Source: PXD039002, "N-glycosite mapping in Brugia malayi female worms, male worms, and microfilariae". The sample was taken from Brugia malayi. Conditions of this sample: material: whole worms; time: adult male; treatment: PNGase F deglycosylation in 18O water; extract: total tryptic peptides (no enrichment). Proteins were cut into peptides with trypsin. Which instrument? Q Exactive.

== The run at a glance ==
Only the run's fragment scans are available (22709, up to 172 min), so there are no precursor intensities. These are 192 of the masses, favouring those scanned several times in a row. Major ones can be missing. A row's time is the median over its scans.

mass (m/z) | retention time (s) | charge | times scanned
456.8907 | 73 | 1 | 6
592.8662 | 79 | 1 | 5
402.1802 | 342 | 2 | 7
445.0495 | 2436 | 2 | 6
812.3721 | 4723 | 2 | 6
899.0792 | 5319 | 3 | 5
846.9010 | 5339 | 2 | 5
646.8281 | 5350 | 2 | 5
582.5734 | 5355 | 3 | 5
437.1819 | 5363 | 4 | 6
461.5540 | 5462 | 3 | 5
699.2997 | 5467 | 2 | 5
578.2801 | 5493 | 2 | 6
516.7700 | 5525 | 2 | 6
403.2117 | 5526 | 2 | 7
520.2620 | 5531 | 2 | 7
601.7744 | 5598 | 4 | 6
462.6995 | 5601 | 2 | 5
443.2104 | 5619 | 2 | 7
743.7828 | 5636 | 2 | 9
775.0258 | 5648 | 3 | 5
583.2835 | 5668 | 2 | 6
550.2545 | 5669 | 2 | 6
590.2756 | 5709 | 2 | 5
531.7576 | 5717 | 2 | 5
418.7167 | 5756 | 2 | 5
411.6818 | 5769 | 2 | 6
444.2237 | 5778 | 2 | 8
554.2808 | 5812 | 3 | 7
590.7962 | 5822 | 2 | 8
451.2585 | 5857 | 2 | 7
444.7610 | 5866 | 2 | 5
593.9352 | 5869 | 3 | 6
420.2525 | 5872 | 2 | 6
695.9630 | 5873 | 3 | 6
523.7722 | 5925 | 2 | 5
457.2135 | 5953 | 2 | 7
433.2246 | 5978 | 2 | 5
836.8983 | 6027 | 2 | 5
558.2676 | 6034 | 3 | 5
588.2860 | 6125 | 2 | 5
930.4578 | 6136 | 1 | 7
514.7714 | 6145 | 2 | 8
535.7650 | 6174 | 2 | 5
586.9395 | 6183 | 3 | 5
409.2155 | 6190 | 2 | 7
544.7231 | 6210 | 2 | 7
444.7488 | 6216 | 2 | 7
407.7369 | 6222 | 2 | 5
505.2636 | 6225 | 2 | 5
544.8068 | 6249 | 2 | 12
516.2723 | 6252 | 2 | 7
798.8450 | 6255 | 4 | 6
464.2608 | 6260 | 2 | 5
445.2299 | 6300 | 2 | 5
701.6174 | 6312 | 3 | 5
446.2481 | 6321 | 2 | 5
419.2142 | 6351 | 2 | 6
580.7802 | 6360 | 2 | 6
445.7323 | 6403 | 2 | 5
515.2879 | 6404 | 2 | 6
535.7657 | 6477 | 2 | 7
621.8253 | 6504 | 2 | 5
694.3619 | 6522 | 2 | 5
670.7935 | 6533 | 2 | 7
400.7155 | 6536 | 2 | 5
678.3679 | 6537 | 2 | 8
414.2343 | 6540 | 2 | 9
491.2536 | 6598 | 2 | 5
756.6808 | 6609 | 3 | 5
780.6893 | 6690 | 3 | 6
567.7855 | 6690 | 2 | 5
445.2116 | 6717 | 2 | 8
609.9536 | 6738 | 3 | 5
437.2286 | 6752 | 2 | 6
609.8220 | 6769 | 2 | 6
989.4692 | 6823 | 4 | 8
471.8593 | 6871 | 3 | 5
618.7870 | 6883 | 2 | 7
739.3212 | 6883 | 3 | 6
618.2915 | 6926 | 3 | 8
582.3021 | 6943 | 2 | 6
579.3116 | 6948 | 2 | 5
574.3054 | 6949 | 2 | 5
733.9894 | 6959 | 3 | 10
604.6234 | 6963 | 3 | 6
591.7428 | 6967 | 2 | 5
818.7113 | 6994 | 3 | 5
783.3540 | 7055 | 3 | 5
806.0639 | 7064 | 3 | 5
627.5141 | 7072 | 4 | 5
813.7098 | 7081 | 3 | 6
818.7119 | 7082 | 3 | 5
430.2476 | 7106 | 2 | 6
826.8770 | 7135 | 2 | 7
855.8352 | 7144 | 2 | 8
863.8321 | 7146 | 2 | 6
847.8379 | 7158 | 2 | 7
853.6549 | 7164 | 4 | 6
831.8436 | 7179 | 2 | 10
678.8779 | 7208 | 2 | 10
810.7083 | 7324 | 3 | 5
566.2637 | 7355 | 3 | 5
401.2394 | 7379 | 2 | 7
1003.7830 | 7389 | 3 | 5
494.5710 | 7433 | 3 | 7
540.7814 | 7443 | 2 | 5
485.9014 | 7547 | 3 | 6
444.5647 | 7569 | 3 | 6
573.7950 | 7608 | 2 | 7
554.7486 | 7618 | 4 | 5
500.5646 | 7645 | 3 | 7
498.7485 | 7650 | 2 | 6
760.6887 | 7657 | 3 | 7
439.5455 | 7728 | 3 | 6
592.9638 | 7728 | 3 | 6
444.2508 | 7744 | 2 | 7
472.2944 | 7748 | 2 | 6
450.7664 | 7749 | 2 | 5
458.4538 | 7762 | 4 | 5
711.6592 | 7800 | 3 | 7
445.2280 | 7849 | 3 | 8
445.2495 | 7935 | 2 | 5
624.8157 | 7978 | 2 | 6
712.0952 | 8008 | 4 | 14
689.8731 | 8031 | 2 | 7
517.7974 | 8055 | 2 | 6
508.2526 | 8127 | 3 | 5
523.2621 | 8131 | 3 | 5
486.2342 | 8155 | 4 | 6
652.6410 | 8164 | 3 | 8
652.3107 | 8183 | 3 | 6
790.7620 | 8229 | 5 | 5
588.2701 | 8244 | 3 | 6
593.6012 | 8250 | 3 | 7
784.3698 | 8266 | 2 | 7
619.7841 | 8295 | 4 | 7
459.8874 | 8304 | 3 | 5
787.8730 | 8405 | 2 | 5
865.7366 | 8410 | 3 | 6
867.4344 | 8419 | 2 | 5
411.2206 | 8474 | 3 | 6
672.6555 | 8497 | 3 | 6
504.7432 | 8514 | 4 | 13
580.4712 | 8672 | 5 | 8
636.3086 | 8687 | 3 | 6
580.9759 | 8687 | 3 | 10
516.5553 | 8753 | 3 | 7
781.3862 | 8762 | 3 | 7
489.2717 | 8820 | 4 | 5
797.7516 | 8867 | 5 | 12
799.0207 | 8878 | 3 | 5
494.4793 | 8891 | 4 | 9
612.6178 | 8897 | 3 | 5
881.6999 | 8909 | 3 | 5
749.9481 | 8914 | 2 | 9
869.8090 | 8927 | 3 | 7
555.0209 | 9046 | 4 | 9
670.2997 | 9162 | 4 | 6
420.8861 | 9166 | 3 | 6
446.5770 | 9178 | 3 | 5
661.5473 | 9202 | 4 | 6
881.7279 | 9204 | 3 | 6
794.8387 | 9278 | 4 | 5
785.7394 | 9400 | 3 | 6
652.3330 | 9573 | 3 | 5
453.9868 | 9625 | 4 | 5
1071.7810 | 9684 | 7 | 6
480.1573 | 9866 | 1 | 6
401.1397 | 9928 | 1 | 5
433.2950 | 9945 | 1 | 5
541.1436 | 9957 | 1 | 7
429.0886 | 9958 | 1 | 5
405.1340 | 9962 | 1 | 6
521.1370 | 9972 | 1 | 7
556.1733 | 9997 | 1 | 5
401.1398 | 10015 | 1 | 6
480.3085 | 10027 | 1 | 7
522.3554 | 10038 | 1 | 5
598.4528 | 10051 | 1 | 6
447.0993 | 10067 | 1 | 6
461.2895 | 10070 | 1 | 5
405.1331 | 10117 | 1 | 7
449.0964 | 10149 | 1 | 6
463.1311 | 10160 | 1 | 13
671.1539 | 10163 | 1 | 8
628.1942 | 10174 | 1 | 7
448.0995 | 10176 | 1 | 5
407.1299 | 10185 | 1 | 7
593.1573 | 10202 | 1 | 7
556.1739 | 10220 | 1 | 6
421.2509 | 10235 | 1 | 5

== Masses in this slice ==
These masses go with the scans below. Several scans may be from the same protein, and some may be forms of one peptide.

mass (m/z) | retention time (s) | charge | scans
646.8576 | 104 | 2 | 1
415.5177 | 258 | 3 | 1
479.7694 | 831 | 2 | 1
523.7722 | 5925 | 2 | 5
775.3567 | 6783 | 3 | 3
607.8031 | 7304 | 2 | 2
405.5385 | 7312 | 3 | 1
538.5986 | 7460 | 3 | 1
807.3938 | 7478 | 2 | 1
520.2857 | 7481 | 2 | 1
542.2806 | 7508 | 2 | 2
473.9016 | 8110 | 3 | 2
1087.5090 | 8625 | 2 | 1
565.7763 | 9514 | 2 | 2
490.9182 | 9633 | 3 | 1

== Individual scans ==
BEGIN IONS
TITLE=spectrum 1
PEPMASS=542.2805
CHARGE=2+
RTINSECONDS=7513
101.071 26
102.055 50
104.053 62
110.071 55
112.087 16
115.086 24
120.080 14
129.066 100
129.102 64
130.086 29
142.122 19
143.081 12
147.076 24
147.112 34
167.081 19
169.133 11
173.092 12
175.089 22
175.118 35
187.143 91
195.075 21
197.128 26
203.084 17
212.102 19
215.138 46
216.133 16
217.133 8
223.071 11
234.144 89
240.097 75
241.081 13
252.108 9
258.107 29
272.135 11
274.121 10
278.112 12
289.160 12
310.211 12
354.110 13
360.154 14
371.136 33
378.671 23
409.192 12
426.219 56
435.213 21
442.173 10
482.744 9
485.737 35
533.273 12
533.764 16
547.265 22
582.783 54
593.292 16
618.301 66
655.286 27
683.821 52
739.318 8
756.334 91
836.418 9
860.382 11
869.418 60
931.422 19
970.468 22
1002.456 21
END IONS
Interpretation: ITITNDHNR, probability 0.99
From: Endoplasmic reticulum chaperone BIP (Bm13661, A0A4E9F3R8)
What each peak is: 110.071 H immonium; 112.087 R-17 immonium; 175.118 y1; 187.143 a2; 197.128 b2-18; 215.138 b2; 272.135 y2-17; 289.160 y2; 310.211 b3-18; 378.671 y6^2; 409.192 y3-17; 426.219 y3; 435.213 y7^2; 485.737 y8^2; 533.273 precursor-18^2; 533.764 precursor-17^2; 655.286 y5; 756.334 y6; 869.418 y7; 970.468 y8

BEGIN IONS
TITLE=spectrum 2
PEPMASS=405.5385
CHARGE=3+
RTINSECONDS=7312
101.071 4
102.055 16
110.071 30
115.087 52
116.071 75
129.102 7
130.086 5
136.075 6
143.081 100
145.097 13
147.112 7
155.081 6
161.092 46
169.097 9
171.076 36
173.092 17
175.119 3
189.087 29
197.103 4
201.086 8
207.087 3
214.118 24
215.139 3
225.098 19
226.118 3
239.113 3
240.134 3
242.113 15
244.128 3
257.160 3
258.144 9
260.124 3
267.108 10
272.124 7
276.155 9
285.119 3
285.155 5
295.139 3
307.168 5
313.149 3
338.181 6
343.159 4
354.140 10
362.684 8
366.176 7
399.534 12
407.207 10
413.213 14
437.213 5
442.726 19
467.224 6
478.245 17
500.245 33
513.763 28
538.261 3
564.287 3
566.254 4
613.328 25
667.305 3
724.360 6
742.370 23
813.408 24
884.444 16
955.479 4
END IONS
Interpretation: STAAAAEISHEK, probability 0.99
From: Reticulon-like protein (Bm6202, A0A4E9FWJ4)
What each peak is: 102.055 E immonium; 110.071 H immonium; 115.087 int. AA-28; 129.102 y1-18; 130.086 y1-17; 143.081 int. AA; 145.097 int. TA-28; 147.112 y1; 155.081 int. TA-18; 161.092 a2; 171.076 b2-18; 173.092 int. TA; 189.087 b2; 197.103 int. SH-28; 201.086 int. AE; 207.087 int. SH-18; 214.118 int. AAA; 225.098 int. SH; 226.118 int. TAA-18; 239.113 int. HE-28; 242.113 b3-18; 244.128 int. TAA; 258.144 y2-18; 260.124 b3; 267.108 int. HE; 272.124 int. AAE; 276.155 y2; 285.155 int. AAAA; 307.168 y5^2; 313.149 b4-18; 338.181 int. ISH; 343.159 int. AAAE; 354.140 int. SHE; 362.684 y6-18^2; 399.534 precursor-18^3; 407.207 y7^2; 413.213 y3; 442.726 y8^2; 467.224 int. EISH; 478.245 y9^2; 500.245 y4; 513.763 y10^2; 564.287 y11^2; 613.328 y5; 724.360 y6-18; 742.370 y6; 813.408 y7; 884.444 y8; 955.479 y9

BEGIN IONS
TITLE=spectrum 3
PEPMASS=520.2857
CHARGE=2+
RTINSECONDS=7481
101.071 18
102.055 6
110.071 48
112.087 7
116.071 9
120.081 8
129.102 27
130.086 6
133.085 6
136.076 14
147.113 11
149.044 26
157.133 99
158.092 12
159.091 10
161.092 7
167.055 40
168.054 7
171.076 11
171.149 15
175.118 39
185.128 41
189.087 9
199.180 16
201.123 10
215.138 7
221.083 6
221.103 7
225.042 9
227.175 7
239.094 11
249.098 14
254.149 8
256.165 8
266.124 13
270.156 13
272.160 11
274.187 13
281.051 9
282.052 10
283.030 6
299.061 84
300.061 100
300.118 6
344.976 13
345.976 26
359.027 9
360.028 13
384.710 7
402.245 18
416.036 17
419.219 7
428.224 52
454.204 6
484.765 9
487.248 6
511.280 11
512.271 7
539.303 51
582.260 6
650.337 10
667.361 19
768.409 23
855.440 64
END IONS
Interpretation: ALSTQHQVR, probability 0.99
From: Endoplasmic reticulum chaperone BIP (Bm13661, A0A4E9F3R8)
What each peak is: 101.071 Q immonium; 110.071 H immonium; 112.087 R-17 immonium; 157.133 a2; 158.092 y1-17; 161.092 int. ST-28; 171.076 int. ST-18; 175.118 y1; 185.128 b2; 189.087 int. ST; 201.123 int. LS; 254.149 b3-18; 266.124 int. QH; 270.156 y4^2; 272.160 b3; 274.187 y2; 384.710 y6^2; 402.245 y3; 419.219 y7-18^2; 428.224 y7^2; 454.204 int. STQH; 484.765 y8^2; 511.280 precursor-18^2; 539.303 y4; 650.337 y5-17; 667.361 y5; 768.409 y6; 855.440 y7

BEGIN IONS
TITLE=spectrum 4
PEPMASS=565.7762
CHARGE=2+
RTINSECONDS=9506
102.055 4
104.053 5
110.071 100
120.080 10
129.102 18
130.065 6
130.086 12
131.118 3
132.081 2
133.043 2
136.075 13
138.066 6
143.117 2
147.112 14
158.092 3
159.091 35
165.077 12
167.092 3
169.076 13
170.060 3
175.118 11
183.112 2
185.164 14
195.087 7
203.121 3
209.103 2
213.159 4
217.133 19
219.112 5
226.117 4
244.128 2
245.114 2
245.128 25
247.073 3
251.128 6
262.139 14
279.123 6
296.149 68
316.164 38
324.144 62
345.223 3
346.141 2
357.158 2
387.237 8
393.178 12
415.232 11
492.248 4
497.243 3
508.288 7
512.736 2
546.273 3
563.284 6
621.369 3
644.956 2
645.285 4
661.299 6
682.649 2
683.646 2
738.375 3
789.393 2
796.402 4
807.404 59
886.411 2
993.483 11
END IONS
Interpretation: HWPFAVMDK, probability 0.99
From: Endoplasmic reticulum chaperone BIP (Bm13661, A0A4E9F3R8)
What each peak is: 104.053 M immonium; 110.071 H immonium; 120.080 F immonium; 129.102 y1-18; 130.086 y1-17; 147.112 y1; 159.091 W immonium; 217.133 int. PF-28; 219.112 int. FA; 244.128 y2-18; 245.114 y2-17; 245.128 int. PF; 247.073 int. MD; 262.139 y2; 296.149 a2; 316.164 int. PFA; 324.144 b2; 346.141 int. VMD; 393.178 y3; 415.232 int. PFAV; 492.248 y4; 497.243 y8^2; 546.273 int. PFAVM; 563.284 y5; 661.299 int. PFAVMD; 738.375 b6; 789.393 y7-18; 807.404 y7; 993.483 y8

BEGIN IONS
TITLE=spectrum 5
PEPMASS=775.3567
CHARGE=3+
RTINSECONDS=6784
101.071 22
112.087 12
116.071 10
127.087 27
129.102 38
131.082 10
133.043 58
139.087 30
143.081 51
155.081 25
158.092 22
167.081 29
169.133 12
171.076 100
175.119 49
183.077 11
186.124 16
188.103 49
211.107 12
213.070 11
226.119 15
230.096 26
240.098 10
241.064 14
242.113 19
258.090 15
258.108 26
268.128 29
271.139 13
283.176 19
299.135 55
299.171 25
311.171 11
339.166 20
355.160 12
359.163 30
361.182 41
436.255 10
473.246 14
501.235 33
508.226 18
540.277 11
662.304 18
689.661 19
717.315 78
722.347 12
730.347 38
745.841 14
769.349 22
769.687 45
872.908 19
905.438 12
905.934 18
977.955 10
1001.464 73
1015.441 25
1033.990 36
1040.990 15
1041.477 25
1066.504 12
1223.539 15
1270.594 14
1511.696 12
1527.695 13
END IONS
Interpretation: not identified

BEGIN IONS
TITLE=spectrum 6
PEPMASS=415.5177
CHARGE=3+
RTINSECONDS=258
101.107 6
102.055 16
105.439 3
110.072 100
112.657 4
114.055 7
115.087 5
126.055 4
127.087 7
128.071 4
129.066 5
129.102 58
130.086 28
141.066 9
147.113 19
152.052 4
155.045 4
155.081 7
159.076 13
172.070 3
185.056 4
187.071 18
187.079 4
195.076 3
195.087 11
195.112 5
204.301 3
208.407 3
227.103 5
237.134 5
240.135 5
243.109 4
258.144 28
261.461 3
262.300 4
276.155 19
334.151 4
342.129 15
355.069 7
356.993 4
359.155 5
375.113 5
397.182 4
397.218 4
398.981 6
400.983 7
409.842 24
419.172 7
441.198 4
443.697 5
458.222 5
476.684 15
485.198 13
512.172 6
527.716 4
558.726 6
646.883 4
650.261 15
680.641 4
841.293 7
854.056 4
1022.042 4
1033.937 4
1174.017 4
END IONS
Interpretation: KDDVHGSDDEK, probability 0.99
From: Endoplasmic reticulum chaperone BIP (Bm13661, A0A4E9F3R8)
What each peak is: 101.107 a1; 102.055 E immonium; 110.072 H immonium; 114.055 b2-17^2; 129.102 y1-18; 130.086 y1-17; 147.113 y1; 195.087 int. HG; 227.103 b2-17; 237.134 int. VH; 258.144 y2-18; 276.155 y2; 342.129 b3-17; 359.155 b3; 375.113 int. GSDD; 409.842 precursor-17^3; 419.172 b8-17^2; 441.198 b4-17; 443.697 y8^2; 458.222 b4; 476.684 b9-17^2; 485.198 b9^2; 558.726 y10^2; 650.261 y6

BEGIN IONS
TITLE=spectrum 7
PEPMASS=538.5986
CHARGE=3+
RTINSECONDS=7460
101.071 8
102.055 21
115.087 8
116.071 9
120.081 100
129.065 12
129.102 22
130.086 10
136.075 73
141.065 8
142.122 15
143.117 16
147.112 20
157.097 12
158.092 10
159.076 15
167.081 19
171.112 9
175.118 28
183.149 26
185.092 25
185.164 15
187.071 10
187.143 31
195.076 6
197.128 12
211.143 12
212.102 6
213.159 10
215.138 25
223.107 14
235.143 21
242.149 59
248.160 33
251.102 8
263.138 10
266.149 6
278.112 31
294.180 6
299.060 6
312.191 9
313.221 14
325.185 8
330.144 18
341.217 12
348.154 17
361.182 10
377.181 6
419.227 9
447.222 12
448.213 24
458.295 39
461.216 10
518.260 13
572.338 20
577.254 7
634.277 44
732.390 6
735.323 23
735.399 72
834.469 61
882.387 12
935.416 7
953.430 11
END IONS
Interpretation: ITPSYVAFTGESGER, probability 0.99
From: Endoplasmic reticulum chaperone BIP (Bm13661, A0A4E9F3R8)
What each peak is: 102.055 E immonium; 120.081 F immonium; 136.075 Y immonium; 158.092 y1-17; 175.118 y1; 187.143 a2; 197.128 b2-18; 215.138 b2; 294.180 b3-18; 312.191 b3; 330.144 int. PSY-18; 348.154 int. PSY; 361.182 y3; 377.181 int. AFTG; 419.227 int. VAFT; 447.222 int. PSYV; 448.213 y4; 518.260 int. PSYVA; 577.254 y5; 634.277 y6; 732.390 b7; 735.323 y7; 882.387 y8; 935.416 y9-18; 953.430 y9
Probably co-isolated: AGIVYNPITK (2+, m/z 538.31): 129.065 b2; 147.112 y1; 242.149 b3; 248.160 y2; 341.217 b4; 458.295 y4; 572.338 y5; 735.399 y6; 834.469 y7

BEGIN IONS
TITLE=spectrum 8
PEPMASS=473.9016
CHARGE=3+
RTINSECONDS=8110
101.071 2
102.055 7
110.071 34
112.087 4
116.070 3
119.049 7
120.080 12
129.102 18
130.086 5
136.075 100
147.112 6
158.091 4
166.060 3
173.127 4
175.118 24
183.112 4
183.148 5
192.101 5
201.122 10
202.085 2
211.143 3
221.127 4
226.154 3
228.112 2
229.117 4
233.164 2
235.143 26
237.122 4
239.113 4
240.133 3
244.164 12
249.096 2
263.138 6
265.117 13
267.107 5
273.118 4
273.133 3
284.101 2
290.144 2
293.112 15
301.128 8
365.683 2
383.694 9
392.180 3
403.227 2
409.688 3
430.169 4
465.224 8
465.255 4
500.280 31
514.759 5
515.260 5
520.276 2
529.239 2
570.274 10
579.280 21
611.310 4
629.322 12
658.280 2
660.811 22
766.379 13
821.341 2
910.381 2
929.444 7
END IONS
Interpretation: VYEVYHEPIDR, probability 0.99
From: Reticulon-like protein (Bm6202, A0A4E9FWJ4)
What each peak is: 102.055 E immonium; 110.071 H immonium; 112.087 R-17 immonium; 136.075 Y immonium; 158.091 y1-17; 175.118 y1; 183.148 int. PI-28; 201.122 int. EV-28; 211.143 int. PI; 229.117 int. EV; 235.143 a2; 239.113 int. HE-28; 249.096 int. HE-18; 263.138 b2; 265.117 int. YE-28; 267.107 int. HE; 273.118 y2-17; 273.133 int. YH-28; 290.144 y2; 293.112 int. YE; 301.128 int. YH; 383.694 y6^2; 392.180 b3; 403.227 y3; 430.169 int. YHE; 465.224 y7^2; 500.280 y4; 514.759 y8^2; 515.260 y8^2 iso1; 529.239 int. EVYH; 570.274 y9-18^2; 579.280 y9^2; 611.310 y5-18; 629.322 y5; 660.811 y10^2; 766.379 y6; 929.444 y7

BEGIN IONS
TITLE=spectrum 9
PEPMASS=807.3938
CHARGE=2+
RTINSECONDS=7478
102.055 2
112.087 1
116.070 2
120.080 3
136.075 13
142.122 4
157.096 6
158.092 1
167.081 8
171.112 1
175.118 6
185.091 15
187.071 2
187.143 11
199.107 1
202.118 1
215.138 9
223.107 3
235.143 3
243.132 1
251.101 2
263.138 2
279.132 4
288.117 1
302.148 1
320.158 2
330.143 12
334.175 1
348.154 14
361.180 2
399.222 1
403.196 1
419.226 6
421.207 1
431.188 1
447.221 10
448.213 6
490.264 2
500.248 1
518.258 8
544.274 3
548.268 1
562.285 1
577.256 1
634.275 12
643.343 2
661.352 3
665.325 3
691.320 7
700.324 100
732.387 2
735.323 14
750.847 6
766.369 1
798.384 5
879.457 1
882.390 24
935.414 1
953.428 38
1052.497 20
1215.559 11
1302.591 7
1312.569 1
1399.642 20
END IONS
The same neutral mass as scan 7, at another charge and at about the same time. The peaks in common include that scan's y1, y3, y4, y5, y6, y7, y8 and y9.
Interpretation: ITPSYVAFTGESGER, probability 0.99
From: Endoplasmic reticulum chaperone BIP (Bm13661, A0A4E9F3R8)
What each peak is: 102.055 E immonium; 112.087 R-17 immonium; 120.080 F immonium; 136.075 Y immonium; 157.096 int. PS-28; 158.092 y1-17; 167.081 int. PS-18; 171.112 int. VA; 175.118 y1; 185.091 int. PS; 187.071 int. GE; 187.143 a2; 199.107 int. TP; 215.138 b2; 223.107 int. SY-28; 235.143 int. YV-28; 251.101 int. SY; 263.138 int. YV; 288.117 int. TGE; 302.148 int. AFT-18; 320.158 int. AFT; 330.143 int. PSY-18; 334.175 int. YVA; 348.154 int. PSY; 361.180 y3; 399.222 b4; 419.226 int. VAFT; 421.207 int. SYVA; 431.188 y4-17; 447.221 int. PSYV; 448.213 y4; 518.258 int. PSYVA; 544.274 b5-18; 562.285 b5; 577.256 y5; 634.275 y6; 643.343 b6-18; 661.352 b6; 665.325 int. PSYVAF; 691.320 y13-18^2; 700.324 y13^2; 732.387 b7; 735.323 y7; 750.847 y14^2; 798.384 precursor-18^2; 879.457 b8; 882.390 y8; 935.414 y9-18; 953.428 y9; 1052.497 y10; 1215.559 y11; 1302.591 y12; 1399.642 y13

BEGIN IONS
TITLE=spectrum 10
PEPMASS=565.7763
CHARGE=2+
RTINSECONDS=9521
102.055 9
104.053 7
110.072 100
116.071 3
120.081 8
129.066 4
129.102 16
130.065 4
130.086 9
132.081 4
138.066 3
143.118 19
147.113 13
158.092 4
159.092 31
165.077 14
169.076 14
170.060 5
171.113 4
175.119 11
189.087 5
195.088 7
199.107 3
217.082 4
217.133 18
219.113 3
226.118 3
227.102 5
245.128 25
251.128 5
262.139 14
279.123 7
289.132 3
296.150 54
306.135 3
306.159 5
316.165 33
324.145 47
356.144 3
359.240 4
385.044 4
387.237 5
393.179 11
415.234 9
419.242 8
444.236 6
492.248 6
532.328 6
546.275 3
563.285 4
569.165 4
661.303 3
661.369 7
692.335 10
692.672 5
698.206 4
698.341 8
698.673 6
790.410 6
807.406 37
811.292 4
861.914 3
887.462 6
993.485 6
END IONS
The same precursor as scan 4 and at about the same time. Recurring here: that scan's b2, y1, y2, y3, y4, y5, y7 and y8.
Interpretation: HWPFAVMDK, probability 0.99
From: Endoplasmic reticulum chaperone BIP (Bm13661, A0A4E9F3R8)
What each peak is: 104.053 M immonium; 110.072 H immonium; 120.081 F immonium; 129.102 y1-18; 130.086 y1-17; 143.118 int. AV-28; 147.113 y1; 159.092 W immonium; 171.113 int. AV; 217.133 int. PF-28; 219.113 int. FA; 245.128 int. PF; 262.139 y2; 296.150 a2; 306.135 b2-18; 316.165 int. PFA; 324.145 b2; 393.179 y3; 415.234 int. PFAV; 492.248 y4; 546.275 int. PFAVM; 563.285 y5; 661.303 int. PFAVMD; 807.406 y7; 993.485 y8

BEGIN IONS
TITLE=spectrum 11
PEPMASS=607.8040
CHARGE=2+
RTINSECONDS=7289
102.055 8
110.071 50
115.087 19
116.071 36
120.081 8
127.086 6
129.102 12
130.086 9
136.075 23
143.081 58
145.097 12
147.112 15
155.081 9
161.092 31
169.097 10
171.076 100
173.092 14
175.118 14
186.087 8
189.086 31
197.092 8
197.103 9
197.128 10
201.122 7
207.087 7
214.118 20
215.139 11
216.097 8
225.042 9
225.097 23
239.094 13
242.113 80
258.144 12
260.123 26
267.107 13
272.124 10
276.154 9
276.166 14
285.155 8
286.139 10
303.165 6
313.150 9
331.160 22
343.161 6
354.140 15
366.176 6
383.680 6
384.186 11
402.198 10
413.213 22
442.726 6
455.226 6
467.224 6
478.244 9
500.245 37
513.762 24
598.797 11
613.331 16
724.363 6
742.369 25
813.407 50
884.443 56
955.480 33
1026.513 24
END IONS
Same neutral mass as scan 2, at another charge and at about the same time. Shared peaks include that scan's y5, y6, y7, y8, y8^2, y9, y9^2 and y10^2.
Interpretation: STAAAAEISHEK, probability 0.99
From: Reticulon-like protein (Bm6202, A0A4E9FWJ4)
What each peak is: 102.055 E immonium; 110.071 H immonium; 115.087 int. AA-28; 129.102 y1-18; 130.086 y1-17; 143.081 int. AA; 145.097 int. TA-28; 147.112 y1; 155.081 int. TA-18; 161.092 a2; 171.076 b2-18; 173.092 int. TA; 189.086 b2; 197.103 int. SH-28; 201.122 int. IS; 207.087 int. SH-18; 214.118 int. AAA; 225.097 int. SH; 242.113 b3-18; 258.144 y2-18; 260.123 b3; 267.107 int. HE; 272.124 int. AAE; 276.154 y2; 285.155 int. AAAA; 303.165 a4; 313.150 b4-18; 331.160 b4; 343.161 int. AAAE; 354.140 int. SHE; 384.186 b5-18; 402.198 b5; 413.213 y3; 442.726 y8^2; 455.226 b6-18; 467.224 int. EISH; 478.244 y9^2; 500.245 y4; 513.762 y10^2; 598.797 precursor-18^2; 613.331 y5; 724.363 y6-18; 742.369 y6; 813.407 y7; 884.443 y8; 955.480 y9; 1026.513 y10

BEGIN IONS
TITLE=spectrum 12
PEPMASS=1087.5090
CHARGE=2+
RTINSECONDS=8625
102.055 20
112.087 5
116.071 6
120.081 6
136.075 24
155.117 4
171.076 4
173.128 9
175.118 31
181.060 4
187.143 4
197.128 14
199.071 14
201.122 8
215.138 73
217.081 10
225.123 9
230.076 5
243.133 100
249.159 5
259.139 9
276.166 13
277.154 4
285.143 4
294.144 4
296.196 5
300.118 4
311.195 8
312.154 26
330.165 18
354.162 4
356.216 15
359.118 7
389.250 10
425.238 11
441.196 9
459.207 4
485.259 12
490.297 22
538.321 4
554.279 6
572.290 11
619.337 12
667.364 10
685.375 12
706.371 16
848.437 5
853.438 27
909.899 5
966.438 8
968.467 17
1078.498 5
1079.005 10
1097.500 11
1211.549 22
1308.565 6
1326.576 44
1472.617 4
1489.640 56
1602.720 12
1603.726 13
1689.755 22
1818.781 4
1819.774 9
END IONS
Interpretation: LEIESLYDNEDFSETLTR, probability 0.99
From: Endoplasmic reticulum chaperone BIP (Bm13661, A0A4E9F3R8)
What each peak is: 102.055 E immonium; 112.087 R-17 immonium; 120.081 F immonium; 136.075 Y immonium; 173.128 int. SL-28; 175.118 y1; 199.071 int. ES-18; 201.122 int. SL; 215.138 a2; 217.081 int. ES; 225.123 b2-18; 230.076 int. DN; 243.133 b2; 249.159 int. LY-28; 259.139 y2-17; 276.166 y2; 277.154 int. LY; 312.154 int. IES-18; 330.165 int. IES; 356.216 b3; 359.118 int. DNE; 389.250 y3; 459.207 int. EIES; 485.259 b4; 490.297 y4; 554.279 b5-18; 572.290 b5; 619.337 y5; 667.364 b6-18; 685.375 b6; 706.371 y6; 848.437 b7; 853.438 y7; 909.899 y15^2; 966.438 y16^2; 968.467 y8; 1078.498 precursor-18^2; 1079.005 precursor-18^2 iso1; 1097.500 y9; 1211.549 y10; 1308.565 y11-18; 1326.576 y11; 1472.617 y12-17; 1489.640 y12; 1602.720 y13; 1603.726 y13 iso1; 1689.755 y14; 1818.781 y15; 1819.774 y15 iso1

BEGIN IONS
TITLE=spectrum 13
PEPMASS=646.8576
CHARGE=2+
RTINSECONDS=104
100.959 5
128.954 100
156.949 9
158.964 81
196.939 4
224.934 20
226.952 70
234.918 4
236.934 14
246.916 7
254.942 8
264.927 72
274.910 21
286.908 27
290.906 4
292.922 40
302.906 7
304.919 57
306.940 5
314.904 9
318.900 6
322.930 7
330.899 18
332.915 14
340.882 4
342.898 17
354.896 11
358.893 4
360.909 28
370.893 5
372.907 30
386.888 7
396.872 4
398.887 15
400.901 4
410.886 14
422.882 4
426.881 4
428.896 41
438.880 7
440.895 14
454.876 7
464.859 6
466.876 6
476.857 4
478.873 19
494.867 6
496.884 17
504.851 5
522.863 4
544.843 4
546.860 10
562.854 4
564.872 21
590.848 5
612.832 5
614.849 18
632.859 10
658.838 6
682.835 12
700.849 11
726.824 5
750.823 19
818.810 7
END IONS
Interpretation: no reliable match

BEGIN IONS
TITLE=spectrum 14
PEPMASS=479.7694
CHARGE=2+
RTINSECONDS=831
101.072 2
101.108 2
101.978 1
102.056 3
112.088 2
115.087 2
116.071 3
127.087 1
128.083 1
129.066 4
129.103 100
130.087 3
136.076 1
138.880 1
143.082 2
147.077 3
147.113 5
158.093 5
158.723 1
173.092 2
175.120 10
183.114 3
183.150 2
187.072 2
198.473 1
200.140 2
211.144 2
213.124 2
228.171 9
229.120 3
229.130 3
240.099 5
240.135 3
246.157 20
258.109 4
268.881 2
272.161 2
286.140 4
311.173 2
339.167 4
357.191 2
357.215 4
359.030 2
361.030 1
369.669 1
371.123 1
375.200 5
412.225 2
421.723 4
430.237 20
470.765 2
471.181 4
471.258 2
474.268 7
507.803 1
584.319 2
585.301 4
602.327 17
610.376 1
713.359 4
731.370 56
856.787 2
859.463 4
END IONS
Interpretation: VKEQVEAR, probability 0.99
From: Endoplasmic reticulum chaperone BIP (Bm13661, A0A4E9F3R8)
What each peak is: 101.072 Q immonium; 101.108 K immonium; 102.056 E immonium; 112.088 R-17 immonium; 158.093 y1-17; 175.120 y1; 211.144 b2-17; 228.171 b2; 229.120 int. VE; 229.130 y2-17; 240.099 int. EQ-18; 246.157 y2; 258.109 int. EQ; 357.191 y3-18; 357.215 b3; 375.200 y3; 421.723 y7-17^2; 430.237 y7^2; 470.765 precursor-18^2; 471.258 precursor-17^2; 474.268 y4; 584.319 y5-18; 585.301 y5-17; 602.327 y5; 713.359 y6-18; 731.370 y6; 859.463 y7

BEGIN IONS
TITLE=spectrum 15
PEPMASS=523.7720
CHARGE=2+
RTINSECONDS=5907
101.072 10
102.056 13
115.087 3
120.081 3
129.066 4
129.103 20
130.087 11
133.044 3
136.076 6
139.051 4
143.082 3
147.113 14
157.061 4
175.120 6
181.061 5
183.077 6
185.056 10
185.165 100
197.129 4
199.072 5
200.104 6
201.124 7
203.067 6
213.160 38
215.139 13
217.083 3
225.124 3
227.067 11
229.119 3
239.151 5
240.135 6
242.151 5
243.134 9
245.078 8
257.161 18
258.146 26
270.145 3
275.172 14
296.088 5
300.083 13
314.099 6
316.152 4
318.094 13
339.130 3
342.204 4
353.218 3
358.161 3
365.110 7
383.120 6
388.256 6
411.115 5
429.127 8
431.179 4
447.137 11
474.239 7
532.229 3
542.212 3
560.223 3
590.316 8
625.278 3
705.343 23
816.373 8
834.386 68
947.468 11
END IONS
Interpretation: VLEDSDIQK, probability 0.99
From: Endoplasmic reticulum chaperone BIP (Bm13661, A0A4E9F3R8)
What each peak is: 101.072 Q immonium; 102.056 E immonium; 129.103 y1-18; 130.087 y1-17; 147.113 y1; 185.056 int. DS-18; 185.165 a2; 201.124 int. DI-28; 203.067 int. DS; 213.160 b2; 215.139 int. LE-28; 217.083 int. ED-28; 225.124 int. LE-18; 227.067 int. ED-18; 229.119 int. DI; 242.151 int. IQ; 243.134 int. LE; 245.078 int. ED; 257.161 y2-18; 258.146 y2-17; 275.172 y2; 300.083 int. DSD-18; 316.152 int. SDI; 318.094 int. DSD; 342.204 b3; 358.161 int. LED; 388.256 y3; 431.179 int. DSDI; 447.137 int. EDSD; 474.239 y8^2; 590.316 y5; 705.343 y6; 816.373 y7-18; 834.386 y7; 947.468 y8

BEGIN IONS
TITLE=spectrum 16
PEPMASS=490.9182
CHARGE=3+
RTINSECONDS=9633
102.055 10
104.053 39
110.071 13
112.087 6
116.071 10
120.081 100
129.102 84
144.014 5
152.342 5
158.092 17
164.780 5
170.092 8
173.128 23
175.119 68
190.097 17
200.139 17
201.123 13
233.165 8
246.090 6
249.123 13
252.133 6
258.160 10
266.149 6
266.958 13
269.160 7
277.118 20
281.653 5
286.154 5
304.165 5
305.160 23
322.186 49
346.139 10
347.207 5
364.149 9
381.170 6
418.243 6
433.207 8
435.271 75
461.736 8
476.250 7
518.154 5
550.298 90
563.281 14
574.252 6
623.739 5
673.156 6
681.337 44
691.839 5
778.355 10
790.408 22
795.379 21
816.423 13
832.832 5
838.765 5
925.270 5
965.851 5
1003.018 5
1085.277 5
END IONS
Interpretation: AKFESLNMDLFR, probability 0.98
From: Endoplasmic reticulum chaperone BIP (Bm13661, A0A4E9F3R8)
What each peak is: 102.055 E immonium; 104.053 M immonium; 112.087 R-17 immonium; 120.081 F immonium; 158.092 y1-17; 173.128 int. SL-28; 175.119 y1; 200.139 b2; 201.123 int. SL; 246.090 int. NM; 249.123 int. FE-28; 277.118 int. FE; 305.160 y2-17; 322.186 y2; 346.139 int. FES-18; 347.207 b3; 364.149 int. FES; 418.243 y3-17; 435.271 y3; 476.250 b4; 550.298 y4; 563.281 b5; 681.337 y5; 691.839 y11-17^2; 778.355 y6-17; 790.408 b7; 795.379 y6

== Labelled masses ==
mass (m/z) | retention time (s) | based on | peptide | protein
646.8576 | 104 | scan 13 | unknown | -
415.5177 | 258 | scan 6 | KDDVHGSDDEK | Endoplasmic reticulum chaperone BIP (A0A4E9F3R8)
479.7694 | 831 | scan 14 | VKEQVEAR | Endoplasmic reticulum chaperone BIP (A0A4E9F3R8)
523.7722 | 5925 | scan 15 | VLEDSDIQK | Endoplasmic reticulum chaperone BIP (A0A4E9F3R8)
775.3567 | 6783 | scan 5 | unknown | -
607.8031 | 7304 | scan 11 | STAAAAEISHEK | Reticulon-like protein (A0A4E9FWJ4)
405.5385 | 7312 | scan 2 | STAAAAEISHEK | Reticulon-like protein (A0A4E9FWJ4)
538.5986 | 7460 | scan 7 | ITPSYVAFTGESGER | Endoplasmic reticulum chaperone BIP (A0A4E9F3R8)
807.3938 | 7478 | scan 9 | ITPSYVAFTGESGER | Endoplasmic reticulum chaperone BIP (A0A4E9F3R8)
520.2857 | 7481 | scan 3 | ALSTQHQVR | Endoplasmic reticulum chaperone BIP (A0A4E9F3R8)
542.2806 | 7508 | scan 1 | ITITNDHNR | Endoplasmic reticulum chaperone BIP (A0A4E9F3R8)
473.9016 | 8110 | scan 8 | VYEVYHEPIDR | Reticulon-like protein (A0A4E9FWJ4)
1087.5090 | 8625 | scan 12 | LEIESLYDNEDFSETLTR | Endoplasmic reticulum chaperone BIP (A0A4E9F3R8)
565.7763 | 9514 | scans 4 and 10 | HWPFAVMDK | Endoplasmic reticulum chaperone BIP (A0A4E9F3R8)
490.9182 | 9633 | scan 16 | AKFESLNMDLFR | Endoplasmic reticulum chaperone BIP (A0A4E9F3R8)

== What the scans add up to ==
- Scans 1, 3, 4, 6, 7, 9, 10, 12, 14, 15 and 16: 9 peptides of Endoplasmic reticulum chaperone BIP (Bm13661, A0A4E9F3R8). These scans cover residues 27-37, 75-89, 129-137, 312-350, 359-367, 538-546 and 569-576 of its 669 residues.
- Scans 2, 8 and 11: 2 peptides of Reticulon-like protein (Bm6202, A0A4E9FWJ4). These scans cover residues 652-662 and 688-699 of its 701 residues.